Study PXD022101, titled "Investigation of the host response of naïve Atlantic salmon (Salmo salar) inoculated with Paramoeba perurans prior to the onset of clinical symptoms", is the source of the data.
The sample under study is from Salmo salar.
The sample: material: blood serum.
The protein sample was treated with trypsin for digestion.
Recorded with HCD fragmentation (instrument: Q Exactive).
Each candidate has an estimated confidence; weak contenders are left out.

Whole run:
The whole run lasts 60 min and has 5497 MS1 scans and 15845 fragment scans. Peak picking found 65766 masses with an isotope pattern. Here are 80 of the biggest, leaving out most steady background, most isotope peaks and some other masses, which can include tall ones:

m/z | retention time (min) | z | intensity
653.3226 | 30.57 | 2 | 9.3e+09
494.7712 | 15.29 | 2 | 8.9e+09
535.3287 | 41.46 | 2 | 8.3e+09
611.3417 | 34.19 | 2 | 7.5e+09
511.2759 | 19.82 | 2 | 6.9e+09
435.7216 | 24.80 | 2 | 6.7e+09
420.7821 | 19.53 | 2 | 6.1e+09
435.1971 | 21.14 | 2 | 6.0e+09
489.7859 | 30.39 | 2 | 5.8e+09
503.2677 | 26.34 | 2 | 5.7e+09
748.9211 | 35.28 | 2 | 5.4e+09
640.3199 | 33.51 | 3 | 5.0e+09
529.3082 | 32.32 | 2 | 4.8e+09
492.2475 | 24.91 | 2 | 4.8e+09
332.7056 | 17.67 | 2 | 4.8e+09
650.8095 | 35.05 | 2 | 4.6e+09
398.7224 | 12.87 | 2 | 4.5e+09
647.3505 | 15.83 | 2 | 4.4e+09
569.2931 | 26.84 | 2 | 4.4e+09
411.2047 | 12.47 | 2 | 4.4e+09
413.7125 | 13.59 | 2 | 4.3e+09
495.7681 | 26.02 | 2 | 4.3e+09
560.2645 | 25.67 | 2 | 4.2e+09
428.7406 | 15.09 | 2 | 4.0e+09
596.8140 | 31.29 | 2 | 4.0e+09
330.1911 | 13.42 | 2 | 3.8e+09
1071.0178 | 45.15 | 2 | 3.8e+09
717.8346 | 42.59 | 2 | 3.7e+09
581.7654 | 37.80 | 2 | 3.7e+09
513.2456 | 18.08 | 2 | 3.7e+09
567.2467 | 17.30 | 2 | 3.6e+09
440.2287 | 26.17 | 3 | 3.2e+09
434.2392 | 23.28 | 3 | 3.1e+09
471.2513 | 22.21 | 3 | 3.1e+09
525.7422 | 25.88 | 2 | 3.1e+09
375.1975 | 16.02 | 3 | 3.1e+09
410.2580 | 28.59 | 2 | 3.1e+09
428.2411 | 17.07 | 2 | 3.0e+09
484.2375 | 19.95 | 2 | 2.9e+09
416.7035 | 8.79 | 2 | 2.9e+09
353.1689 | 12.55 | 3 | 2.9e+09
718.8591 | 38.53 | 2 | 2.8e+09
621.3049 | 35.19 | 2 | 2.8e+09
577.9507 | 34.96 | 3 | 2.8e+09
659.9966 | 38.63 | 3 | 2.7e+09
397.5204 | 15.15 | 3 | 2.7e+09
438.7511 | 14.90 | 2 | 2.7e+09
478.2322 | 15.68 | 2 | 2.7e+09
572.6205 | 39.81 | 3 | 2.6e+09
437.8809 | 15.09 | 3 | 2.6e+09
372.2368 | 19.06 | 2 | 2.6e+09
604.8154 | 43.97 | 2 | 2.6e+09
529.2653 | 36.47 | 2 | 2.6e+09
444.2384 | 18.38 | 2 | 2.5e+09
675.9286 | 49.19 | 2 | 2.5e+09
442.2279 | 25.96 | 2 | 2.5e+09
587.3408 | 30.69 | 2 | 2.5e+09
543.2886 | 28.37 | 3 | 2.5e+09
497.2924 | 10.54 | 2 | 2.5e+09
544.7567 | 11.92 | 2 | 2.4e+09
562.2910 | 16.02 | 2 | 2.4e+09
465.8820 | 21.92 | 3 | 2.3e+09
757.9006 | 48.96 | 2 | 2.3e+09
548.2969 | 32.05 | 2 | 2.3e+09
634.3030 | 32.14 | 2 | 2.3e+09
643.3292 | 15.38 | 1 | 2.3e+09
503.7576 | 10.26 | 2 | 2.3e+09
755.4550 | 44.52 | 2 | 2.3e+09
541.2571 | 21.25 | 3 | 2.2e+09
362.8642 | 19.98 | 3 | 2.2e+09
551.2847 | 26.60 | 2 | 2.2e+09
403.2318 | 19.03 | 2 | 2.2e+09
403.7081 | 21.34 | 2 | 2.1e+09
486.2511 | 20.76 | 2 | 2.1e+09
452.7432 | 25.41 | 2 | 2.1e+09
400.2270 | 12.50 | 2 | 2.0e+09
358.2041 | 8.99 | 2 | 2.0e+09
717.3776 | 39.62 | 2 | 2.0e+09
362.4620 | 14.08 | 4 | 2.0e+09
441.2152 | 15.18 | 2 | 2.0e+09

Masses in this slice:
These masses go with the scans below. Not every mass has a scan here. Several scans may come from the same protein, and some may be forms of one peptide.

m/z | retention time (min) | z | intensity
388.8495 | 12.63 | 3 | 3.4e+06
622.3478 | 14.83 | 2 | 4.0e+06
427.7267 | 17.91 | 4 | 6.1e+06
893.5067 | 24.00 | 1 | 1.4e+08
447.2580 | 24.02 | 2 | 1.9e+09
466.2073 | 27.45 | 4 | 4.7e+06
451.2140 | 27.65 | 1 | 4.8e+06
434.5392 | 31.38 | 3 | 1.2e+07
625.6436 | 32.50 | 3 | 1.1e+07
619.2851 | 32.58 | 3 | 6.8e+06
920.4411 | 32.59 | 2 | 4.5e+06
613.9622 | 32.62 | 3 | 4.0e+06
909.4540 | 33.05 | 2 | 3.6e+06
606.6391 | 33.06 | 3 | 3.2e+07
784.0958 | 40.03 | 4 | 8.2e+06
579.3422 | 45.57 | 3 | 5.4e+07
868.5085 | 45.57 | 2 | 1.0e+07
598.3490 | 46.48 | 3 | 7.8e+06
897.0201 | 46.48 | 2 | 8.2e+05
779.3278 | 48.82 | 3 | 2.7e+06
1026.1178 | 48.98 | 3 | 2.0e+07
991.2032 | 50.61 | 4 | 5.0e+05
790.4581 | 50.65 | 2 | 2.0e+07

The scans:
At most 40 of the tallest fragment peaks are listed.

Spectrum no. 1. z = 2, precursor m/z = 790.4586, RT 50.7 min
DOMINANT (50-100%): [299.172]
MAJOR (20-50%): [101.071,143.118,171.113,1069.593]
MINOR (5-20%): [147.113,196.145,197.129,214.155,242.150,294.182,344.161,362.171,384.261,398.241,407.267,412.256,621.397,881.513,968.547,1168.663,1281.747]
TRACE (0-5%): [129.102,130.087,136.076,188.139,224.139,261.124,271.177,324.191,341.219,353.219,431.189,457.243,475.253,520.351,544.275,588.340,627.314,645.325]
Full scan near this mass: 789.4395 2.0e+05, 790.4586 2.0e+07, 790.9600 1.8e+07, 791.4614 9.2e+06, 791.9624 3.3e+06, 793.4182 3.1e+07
Likeliest peptide: GIQIVTSPYTILFK (firm, 99%)
Matched peaks: Q immonium (101.071), y1-H2O (129.102), y1-NH3 (130.087), Y immonium (136.076), a2 (143.118), y1 (147.113), b2 (171.113), internal-IQ-CO (214.155), internal-IQ (242.150), internal-PY (261.124), a3 (271.177), y2 (294.182), b3 (299.172), internal-QIV (341.219), internal-PYT-H2O (344.161), internal-PYT (362.171), a4 (384.261), y3 (407.267), b4 (412.256), internal-PYTI (475.253), y4 (520.351), internal-PYTIL (588.340), y5 (621.397), y7 (881.513), y8 (968.547), y9 (1069.593), y10 (1168.663), y11 (1281.747)

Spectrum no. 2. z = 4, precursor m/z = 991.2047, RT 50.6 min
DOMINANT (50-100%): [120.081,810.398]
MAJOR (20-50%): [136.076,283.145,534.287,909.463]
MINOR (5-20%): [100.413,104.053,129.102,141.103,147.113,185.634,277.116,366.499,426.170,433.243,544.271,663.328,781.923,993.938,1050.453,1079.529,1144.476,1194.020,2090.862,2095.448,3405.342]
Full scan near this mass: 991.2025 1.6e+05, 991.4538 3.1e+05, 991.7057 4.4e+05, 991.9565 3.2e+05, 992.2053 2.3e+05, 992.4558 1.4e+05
Likeliest peptide: IWDTIEKHDTGC(cam)TAGGGADNMGVFYDAGLVFETNTAK (good, 90%)
Matched peaks: M immonium (104.053), F immonium (120.081), y1-H2O (129.102), Y immonium (136.076), y1 (147.113), internal-FE (277.116), y4 (433.243), y5 (534.287), y6 (663.328), y7 (810.398), y8 (909.463), b20²⁺ (1050.453), b22²⁺ (1144.476), b23²⁺ (1194.020)

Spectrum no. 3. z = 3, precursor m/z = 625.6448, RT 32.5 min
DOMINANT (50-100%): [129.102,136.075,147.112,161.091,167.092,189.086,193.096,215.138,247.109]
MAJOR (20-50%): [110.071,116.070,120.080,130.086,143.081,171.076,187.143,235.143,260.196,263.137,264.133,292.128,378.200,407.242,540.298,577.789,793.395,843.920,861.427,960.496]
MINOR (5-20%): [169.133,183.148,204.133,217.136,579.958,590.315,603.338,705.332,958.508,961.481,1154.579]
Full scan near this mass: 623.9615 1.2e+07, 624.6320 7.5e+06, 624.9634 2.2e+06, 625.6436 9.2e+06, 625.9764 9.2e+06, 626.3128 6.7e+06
Likeliest peptide: TSTGNFLH(cam)VGVDSNELK (good, 90%)
Matched peaks: H immonium (110.071), F immonium (120.080), y1-H2O (129.102), y1-NH3 (130.086), y1 (147.112), a2 (161.091), b2-H2O (171.076), b2 (189.086), y2 (260.196), y10²⁺ (577.789), y5 (590.315), y6 (705.332), y14²⁺ (793.395), y15²⁺ (843.920), y8 (861.427), y9 (960.496), y10 (1154.579)

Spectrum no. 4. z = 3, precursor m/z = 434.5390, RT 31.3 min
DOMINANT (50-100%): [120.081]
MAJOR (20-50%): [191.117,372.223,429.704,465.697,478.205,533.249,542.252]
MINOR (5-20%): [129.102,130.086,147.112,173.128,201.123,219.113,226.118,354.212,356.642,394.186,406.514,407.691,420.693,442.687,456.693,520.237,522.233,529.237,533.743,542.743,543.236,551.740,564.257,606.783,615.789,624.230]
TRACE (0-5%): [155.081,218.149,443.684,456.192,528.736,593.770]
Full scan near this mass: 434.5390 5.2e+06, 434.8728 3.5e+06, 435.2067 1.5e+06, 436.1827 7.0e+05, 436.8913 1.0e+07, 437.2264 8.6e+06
Likeliest peptide: AFSLTVTGDPGAK + a calcium ion in place of two protons (+37.947 Da) (site open) (tentative, 40%)
Matched peaks: F immonium (120.081), y1-H2O (129.102), y1-NH3 (130.086), y1 (147.112), internal-PG (155.081), a2 (191.117), y2-NH3 (201.123), y2 (218.149), b2 (219.113), internal-PGA (226.118), y4-H2O (354.212), y4 (372.223), y11-H2O²⁺ (533.249), y11-NH3²⁺ (533.743), y11²⁺ (542.252), y12-H2O²⁺ (606.783), y12²⁺ (615.789)

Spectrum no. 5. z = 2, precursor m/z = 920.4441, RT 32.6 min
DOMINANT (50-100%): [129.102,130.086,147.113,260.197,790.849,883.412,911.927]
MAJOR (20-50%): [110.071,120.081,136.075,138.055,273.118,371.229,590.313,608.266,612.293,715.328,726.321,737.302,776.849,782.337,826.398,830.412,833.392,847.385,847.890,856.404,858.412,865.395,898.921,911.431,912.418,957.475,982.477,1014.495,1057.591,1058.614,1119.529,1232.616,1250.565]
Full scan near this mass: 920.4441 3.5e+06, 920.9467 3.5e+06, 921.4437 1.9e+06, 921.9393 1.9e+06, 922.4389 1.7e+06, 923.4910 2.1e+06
Relative to scan 3, the neutral mass is about 35.04 Da lighter. Shared peaks include that scan's y1, y2 and y5. Moved by the same mass: that scan's y8 to 826.398 (y7 here), y10 to 1119.529.
Likeliest peptide: TSTGNFLHVGVDSNELK and a sodium ion in place of a proton (+21.982 Da), position not fixed by the fragments (good, 90%)
Matched peaks: H immonium (110.071), F immonium (120.081), y1-H2O (129.102), y1-NH3 (130.086), y1 (147.113), y2 (260.197), internal-TGN (273.118), y3-H2O (371.229), y5 (590.313), b6 (608.266), b14²⁺ (726.321), b15-NH3²⁺ (782.337), b15²⁺ (790.849), y7 (826.398), a8 (830.412), b16²⁺ (847.385), b16²⁺ iso1 (847.890), b8 (858.412), y8-H2O (865.395), y8 (883.412), parent-H2O²⁺ (911.431), parent-NH3²⁺ (911.927), b9 (957.475), y9 (982.477), b10 (1014.495), y10 (1119.529), y11 (1232.616), b12 (1250.565)

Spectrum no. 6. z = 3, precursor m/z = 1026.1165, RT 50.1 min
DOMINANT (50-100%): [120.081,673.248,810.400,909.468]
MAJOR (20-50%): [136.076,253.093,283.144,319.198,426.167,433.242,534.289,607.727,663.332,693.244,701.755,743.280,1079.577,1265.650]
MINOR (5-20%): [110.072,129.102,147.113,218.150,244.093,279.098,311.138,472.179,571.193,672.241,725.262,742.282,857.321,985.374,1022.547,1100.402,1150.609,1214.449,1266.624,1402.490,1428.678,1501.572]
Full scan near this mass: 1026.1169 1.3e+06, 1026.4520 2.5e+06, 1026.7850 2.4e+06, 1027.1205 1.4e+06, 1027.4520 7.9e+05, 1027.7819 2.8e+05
Compared with scan 2, this peptide measures about 885.46 Da lighter. Shared peaks include scan 2's y1, y4, y5, y6, y7 and y8. Moved by the same mass, divided by the ion's charge: that scan's b20²⁺ to 607.727 (b13²⁺ here), b22²⁺ to 701.755 (b15²⁺ here).
Likeliest peptide: HDTGC(cam)TAGGGADNMGVFYDAGLVFETNTAK (firm, 99%)
Matched peaks: H immonium (110.072), F immonium (120.081), y1-H2O (129.102), Y immonium (136.076), y1 (147.113), y2 (218.150), internal-GAD (244.093), b2 (253.093), internal-YD (279.098), internal-FY-CO (283.144), internal-FY (311.138), y3 (319.198), internal-FYD (426.167), y4 (433.242), y5 (534.289), b5 (571.193), b13²⁺ (607.727), y6 (663.332), b6 (672.241), b14²⁺ (673.248), b15-NH3²⁺ (693.244), b15²⁺ (701.755), b7-H2O (725.262), b16-H2O²⁺ (742.282), b7 (743.280), y7 (810.400), b9 (857.321), y8 (909.468), b11 (985.374), y9 (1022.547), y10 (1079.577), b12 (1100.402), y11 (1150.609), b13 (1214.449), y12 (1265.650), b16 (1501.572)

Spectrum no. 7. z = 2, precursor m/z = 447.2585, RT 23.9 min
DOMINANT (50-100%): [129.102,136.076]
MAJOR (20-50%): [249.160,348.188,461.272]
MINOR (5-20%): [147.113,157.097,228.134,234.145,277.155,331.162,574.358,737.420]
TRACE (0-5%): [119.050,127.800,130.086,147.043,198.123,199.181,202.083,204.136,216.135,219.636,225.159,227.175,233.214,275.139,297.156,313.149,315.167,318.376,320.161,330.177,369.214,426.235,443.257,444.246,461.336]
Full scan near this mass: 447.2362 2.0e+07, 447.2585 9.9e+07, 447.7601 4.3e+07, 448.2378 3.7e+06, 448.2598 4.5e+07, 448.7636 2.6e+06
Likeliest peptide: GVYILNSK (firm, 99%)
Matched peaks: a2 (129.102), y1-NH3 (130.086), Y immonium (136.076), y1 (147.113), b2 (157.097), internal-IL-CO (199.181), internal-NS (202.083), y2-H2O (216.135), internal-IL (227.175), internal-LN (228.134), y2 (234.145), internal-YI-CO (249.160), internal-YI (277.155), internal-LNS-H2O (297.156), internal-LNS (315.167), b3 (320.161), y3-H2O (330.177), y3-NH3 (331.162), y3 (348.188), y6²⁺ (369.214), y4-H2O (443.257), y4-NH3 (444.246), y4 (461.272), y5 (574.358), y6 (737.420)

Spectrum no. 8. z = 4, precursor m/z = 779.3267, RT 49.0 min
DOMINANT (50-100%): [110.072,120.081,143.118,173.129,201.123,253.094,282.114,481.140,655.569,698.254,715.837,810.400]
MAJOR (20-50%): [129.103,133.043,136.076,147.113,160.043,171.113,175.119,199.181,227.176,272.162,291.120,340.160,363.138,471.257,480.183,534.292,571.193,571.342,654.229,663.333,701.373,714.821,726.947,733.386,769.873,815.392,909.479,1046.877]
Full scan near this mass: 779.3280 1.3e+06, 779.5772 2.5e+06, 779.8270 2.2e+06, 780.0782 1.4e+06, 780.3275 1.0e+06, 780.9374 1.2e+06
Likeliest peptide: HDTGC(cam)TAGGGADNMGVFYDAGLVFETNTAK and a calcium ion in place of two protons (+37.947 Da), position not fixed by the fragments (tentative, 40%)
Matched peaks: H immonium (110.072), F immonium (120.081), y1-H2O (129.103), C(cam) immonium (133.043), Y immonium (136.076), internal-GL-CO (143.118), y1 (147.113), internal-GL (171.113), y2-NH3 (201.123), b2 (253.094), b7-H2O²⁺ (363.138), y5 (534.292), b5 (571.193), b6-H2O (654.229), y6 (663.333), y7 (810.400), y8 (909.479), b21²⁺ (1046.877)

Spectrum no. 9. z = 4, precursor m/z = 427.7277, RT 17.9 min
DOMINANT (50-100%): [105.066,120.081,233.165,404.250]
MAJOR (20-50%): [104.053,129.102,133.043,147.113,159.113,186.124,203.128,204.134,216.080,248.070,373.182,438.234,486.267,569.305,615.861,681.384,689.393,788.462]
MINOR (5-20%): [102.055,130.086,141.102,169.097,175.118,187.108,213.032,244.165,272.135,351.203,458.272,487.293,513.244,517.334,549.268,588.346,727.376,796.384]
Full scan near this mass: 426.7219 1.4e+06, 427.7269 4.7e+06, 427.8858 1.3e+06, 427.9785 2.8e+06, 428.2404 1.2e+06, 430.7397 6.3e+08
Likeliest peptide: VSC(cam)MGSLK(cam)VTSTRPK (good, 90%)
Matched peaks: M immonium (104.053), y1-H2O (129.102), y1-NH3 (130.086), C(cam) immonium (133.043), y1 (147.113), a2 (159.113), b2-H2O (169.097), b2 (187.108), y2 (244.165), y8²⁺ (487.293), y5 (588.346), y11²⁺ (615.861), y12²⁺ (681.384), y6 (689.393), y7 (788.462)

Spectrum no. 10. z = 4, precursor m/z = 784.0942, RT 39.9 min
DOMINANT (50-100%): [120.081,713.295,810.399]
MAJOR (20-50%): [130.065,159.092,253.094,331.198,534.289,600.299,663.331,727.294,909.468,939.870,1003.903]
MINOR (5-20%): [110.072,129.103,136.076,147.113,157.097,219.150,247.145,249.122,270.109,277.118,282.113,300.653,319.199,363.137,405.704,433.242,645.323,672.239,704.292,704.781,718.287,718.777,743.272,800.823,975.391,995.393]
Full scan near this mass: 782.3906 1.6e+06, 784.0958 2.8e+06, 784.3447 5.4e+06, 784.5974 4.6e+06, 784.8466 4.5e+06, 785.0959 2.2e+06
Likeliest peptide: no reliable match

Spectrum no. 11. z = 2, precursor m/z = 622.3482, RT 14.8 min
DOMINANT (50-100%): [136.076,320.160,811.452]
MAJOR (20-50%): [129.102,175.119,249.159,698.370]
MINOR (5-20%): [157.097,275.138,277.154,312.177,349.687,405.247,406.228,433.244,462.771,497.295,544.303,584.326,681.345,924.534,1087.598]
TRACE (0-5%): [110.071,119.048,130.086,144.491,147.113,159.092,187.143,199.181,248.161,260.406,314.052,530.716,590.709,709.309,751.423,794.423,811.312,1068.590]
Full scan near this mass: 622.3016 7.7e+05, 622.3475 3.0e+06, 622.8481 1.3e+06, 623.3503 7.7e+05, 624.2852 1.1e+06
Against scan 7, the neutral mass is about 350.18 Da heavier. The peaks in common include that scan's b2 and b3. Shifted by that mass: scan 7's y1 to 497.295 (y3 here), y2 to 584.326 (y4 here), y3 to 698.370 (y5 here), y4 to 811.452 (y6 here), y5 to 924.534 (y7 here).
Likeliest peptide: GVYILNSK(cam)HR (fair, 75%)
Matched peaks: H immonium (110.071), a2 (129.102), Y immonium (136.076), b2 (157.097), y1 (175.119), internal-YI-CO (249.159), internal-YI (277.154), y2 (312.177), b3 (320.160), y5²⁺ (349.687), a4 (405.247), y6²⁺ (406.228), b4 (433.244), y7²⁺ (462.771), y3 (497.295), y8²⁺ (544.303), y4 (584.326), y5-NH3 (681.345), y5 (698.370), y6-NH3 (794.423), y6 (811.452), y7 (924.534), y8 (1087.598)

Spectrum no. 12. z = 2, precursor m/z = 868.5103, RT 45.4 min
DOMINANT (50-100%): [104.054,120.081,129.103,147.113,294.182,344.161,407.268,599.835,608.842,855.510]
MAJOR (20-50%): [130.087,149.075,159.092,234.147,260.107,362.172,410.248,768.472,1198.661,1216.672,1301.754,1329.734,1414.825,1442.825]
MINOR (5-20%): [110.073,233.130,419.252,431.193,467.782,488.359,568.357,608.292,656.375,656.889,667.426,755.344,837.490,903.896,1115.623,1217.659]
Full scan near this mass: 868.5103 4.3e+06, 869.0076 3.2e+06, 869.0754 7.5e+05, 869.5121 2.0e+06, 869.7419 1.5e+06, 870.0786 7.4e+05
Relative to scan 1, the neutral mass is about 156.10 Da heavier. Shared peaks include that scan's y1, y2 and y3. Shifted by that mass: that scan's b4 to 568.357 (b5 here).
Likeliest peptide: RGIQIVTSPYTILFK (firm, 99%)
Matched peaks: F immonium (120.081), y1-H2O (129.103), y1-NH3 (130.087), y1 (147.113), y2 (294.182), internal-PYT-H2O (344.161), internal-PYT (362.172), y3 (407.268), b8-H2O²⁺ (419.252), b9-H2O²⁺ (467.782), b5 (568.357), b11-H2O²⁺ (599.835), b11²⁺ (608.842), b12-H2O²⁺ (656.375), b6 (667.426), b7 (768.472), b8-H2O (837.490), b8 (855.510), b10 (1115.623), b11-H2O (1198.661), b11 (1216.672), b13 (1442.825)

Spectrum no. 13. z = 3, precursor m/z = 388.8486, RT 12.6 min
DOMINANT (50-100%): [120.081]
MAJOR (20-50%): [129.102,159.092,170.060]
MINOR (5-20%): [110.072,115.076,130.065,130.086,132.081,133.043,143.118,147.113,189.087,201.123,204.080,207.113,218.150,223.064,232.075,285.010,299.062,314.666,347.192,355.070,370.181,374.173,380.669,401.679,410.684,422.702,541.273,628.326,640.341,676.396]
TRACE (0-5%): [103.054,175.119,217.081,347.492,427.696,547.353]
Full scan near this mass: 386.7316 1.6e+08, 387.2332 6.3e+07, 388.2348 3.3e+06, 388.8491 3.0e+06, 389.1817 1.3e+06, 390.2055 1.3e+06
Likeliest peptide: TKDPAIPDNR with a calcium ion in place of two protons (+37.947 Da); the site is not settled (speculative, 30%); or STLVC(cam)PEC(cam)AK (speculative, 5%)
Matched peaks (first sequence): y1 (175.119), y7-H2O²⁺ (401.679), y7²⁺ (410.684)

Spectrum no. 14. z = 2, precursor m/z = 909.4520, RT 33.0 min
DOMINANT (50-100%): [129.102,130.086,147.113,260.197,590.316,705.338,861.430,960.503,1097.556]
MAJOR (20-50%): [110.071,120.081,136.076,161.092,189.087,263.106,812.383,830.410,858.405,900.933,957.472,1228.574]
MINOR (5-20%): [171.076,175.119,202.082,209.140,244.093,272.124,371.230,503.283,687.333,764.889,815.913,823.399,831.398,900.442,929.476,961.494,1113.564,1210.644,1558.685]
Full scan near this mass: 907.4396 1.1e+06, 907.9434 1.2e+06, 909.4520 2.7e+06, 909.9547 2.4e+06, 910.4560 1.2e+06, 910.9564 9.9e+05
Compared with scan 3, this peptide measures about 57.02 Da lighter. Recurring here: that scan's b2, y1, y2, y5, y6, y8 and y9. Shifted by that mass, divided by the ion's charge: that scan's y10 to 1097.556, y14²⁺ to 764.889.
Likeliest peptide: TSTGNFLHVGVDSNELK (firm, 99%)
Matched peaks: H immonium (110.071), F immonium (120.081), y1-H2O (129.102), y1-NH3 (130.086), y1 (147.113), a2 (161.092), b2-H2O (171.076), b2 (189.087), internal-SN (202.082), internal-NE (244.093), y2 (260.197), b3-H2O (272.124), y3-H2O (371.230), y4 (503.283), y5 (590.316), y6-H2O (687.333), y6 (705.338), y14²⁺ (764.889), a8 (830.410), b8 (858.405), y8 (861.430), parent-H2O²⁺ (900.442), parent-NH3²⁺ (900.933), a9 (929.476), b9 (957.472), y9 (960.503), y10 (1097.556), b11 (1113.564), y11 (1210.644), b12 (1228.574), b15 (1558.685)

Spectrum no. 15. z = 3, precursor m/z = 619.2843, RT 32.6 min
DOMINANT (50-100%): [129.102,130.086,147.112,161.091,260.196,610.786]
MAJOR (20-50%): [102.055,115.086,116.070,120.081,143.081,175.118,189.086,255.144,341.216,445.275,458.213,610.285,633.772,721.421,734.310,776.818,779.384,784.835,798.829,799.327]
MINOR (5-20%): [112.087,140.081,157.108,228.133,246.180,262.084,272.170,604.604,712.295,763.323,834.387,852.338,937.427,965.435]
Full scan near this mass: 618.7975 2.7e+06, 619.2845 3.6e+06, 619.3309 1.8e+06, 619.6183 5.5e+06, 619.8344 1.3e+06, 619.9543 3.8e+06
Likeliest peptide: TSTGNFLHVGVDSNELK with a calcium ion in place of two protons (+37.947 Da) (unlocalised) (tentative, 40%)
Matched peaks: E immonium (102.055), F immonium (120.081), y1-H2O (129.102), y1-NH3 (130.086), y1 (147.112), a2 (161.091), b2 (189.086), y2 (260.196), b12²⁺ (633.772), b14²⁺ (734.310), b15²⁺ (798.829), b15²⁺ iso1 (799.327), y15²⁺ (834.387)

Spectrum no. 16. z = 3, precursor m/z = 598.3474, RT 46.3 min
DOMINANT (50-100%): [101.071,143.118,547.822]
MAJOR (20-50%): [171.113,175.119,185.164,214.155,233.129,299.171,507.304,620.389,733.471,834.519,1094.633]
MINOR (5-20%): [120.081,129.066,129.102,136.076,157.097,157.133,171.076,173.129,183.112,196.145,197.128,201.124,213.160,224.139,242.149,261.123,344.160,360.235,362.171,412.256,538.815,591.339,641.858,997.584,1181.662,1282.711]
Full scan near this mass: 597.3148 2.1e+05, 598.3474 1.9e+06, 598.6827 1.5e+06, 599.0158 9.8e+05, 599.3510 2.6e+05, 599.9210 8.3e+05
Relative to scan 1, this peptide measures about 213.12 Da heavier. The peaks in common include scan 1's b2, b3 and b4. Moved by the same mass: scan 1's y1 to 360.235 (y2 here), y2 to 507.304 (y3 here), y3 to 620.389 (y4 here), y4 to 733.471 (y5 here), y5 to 834.519 (y6 here).
Likeliest peptide: GIQIVTSPYTILFK(cam)R (good, 90%)
Matched peaks: Q immonium (101.071), F immonium (120.081), Y immonium (136.076), a2 (143.118), b2 (171.113), internal-VT-CO (173.129), y1 (175.119), internal-VT-H2O (183.112), internal-IV-CO (185.164), internal-VT (201.124), internal-IV (213.160), internal-IQ-CO (214.155), internal-PY-CO (233.129), internal-IQ (242.149), internal-PY (261.123), b3 (299.171), internal-PYT-H2O (344.160), y2 (360.235), internal-PYT (362.171), b4 (412.256), y3 (507.304), y8-H2O²⁺ (538.815), y8²⁺ (547.822), y9²⁺ (591.339), y4 (620.389), y10²⁺ (641.858), y5 (733.471), y6 (834.519), y7 (997.584), y8 (1094.633), y9 (1181.662), y10 (1282.711)

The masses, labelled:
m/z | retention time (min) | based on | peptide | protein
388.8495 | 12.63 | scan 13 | TKDPAIPDNR + a calcium ion in place of two protons (+37.947 Da) (site open) (only a guess) | Complement C3 (A0A1S3QRL5), if the peptide is right
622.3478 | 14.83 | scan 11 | GVYILNSK(cam)HR (uncertain) | Complement C3 (A0A1S3QRL5), if the peptide is right
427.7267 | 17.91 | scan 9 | VSC(cam)MGSLK(cam)VTSTRPK | Complement C3 (A0A1S3QRL5)
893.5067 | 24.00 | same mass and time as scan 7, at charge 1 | GVYILNSK | Complement C3 (A0A1S3QRL5)
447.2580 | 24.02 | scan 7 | GVYILNSK | Complement C3 (A0A1S3QRL5)
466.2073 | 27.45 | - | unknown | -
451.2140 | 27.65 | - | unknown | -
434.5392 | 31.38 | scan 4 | AFSLTVTGDPGAK with a calcium ion in place of two protons (+37.947 Da); the site is not settled (only a guess) | Complement C3 (A0A1S3QRL5), if the peptide is right
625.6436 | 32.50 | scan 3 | TSTGNFLH(cam)VGVDSNELK | Complement C3 (A0A1S3QRL5)
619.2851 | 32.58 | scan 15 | TSTGNFLHVGVDSNELK and a calcium ion in place of two protons (+37.947 Da), position not fixed by the fragments (only a guess) | Complement C3 (A0A1S3QRL5), if the peptide is right
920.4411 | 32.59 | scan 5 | TSTGNFLHVGVDSNELK, carrying a sodium ion in place of a proton (+21.982 Da) at an undetermined site | Complement C3 (A0A1S3QRL5)
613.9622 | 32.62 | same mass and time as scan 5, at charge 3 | TSTGNFLHVGVDSNELK + a sodium ion in place of a proton (+21.982 Da) (site open) | Complement C3 (A0A1S3QRL5)
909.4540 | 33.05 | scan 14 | TSTGNFLHVGVDSNELK | Complement C3 (A0A1S3QRL5)
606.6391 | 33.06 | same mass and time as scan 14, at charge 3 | TSTGNFLHVGVDSNELK | Complement C3 (A0A1S3QRL5)
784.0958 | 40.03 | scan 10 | unknown | -
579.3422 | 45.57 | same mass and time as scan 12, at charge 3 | RGIQIVTSPYTILFK | Complement C3 (A0A1S3QRL5)
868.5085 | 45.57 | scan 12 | RGIQIVTSPYTILFK | Complement C3 (A0A1S3QRL5)
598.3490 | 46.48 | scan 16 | GIQIVTSPYTILFK(cam)R | Complement C3 (A0A1S3QRL5)
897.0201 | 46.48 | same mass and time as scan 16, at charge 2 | GIQIVTSPYTILFK(cam)R | Complement C3 (A0A1S3QRL5)
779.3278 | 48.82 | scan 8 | HDTGC(cam)TAGGGADNMGVFYDAGLVFETNTAK plus a calcium ion in place of two protons (+37.947 Da), site not determined (only a guess) | Complement C3 (A0A1S3QRL5), if the peptide is right
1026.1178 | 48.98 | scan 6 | HDTGC(cam)TAGGGADNMGVFYDAGLVFETNTAK | Complement C3 (A0A1S3QRL5)
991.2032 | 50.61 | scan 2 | IWDTIEKHDTGC(cam)TAGGGADNMGVFYDAGLVFETNTAK | Complement C3 (A0A1S3QRL5)
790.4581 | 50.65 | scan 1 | GIQIVTSPYTILFK | Complement C3 (A0A1S3QRL5)

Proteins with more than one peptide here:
- Scans 1, 2, 3, 5, 6, 7, 9, 12, 14 and 16: 8 peptides of Complement C3 (LOC106595495, A0A1S3QRL5). These scans cover residues 357-372, 460-476, 559-573, 602-609 and 617-653 of its 1664 residues. Scans 4, 8, 11, 13 and 15 may belong here too.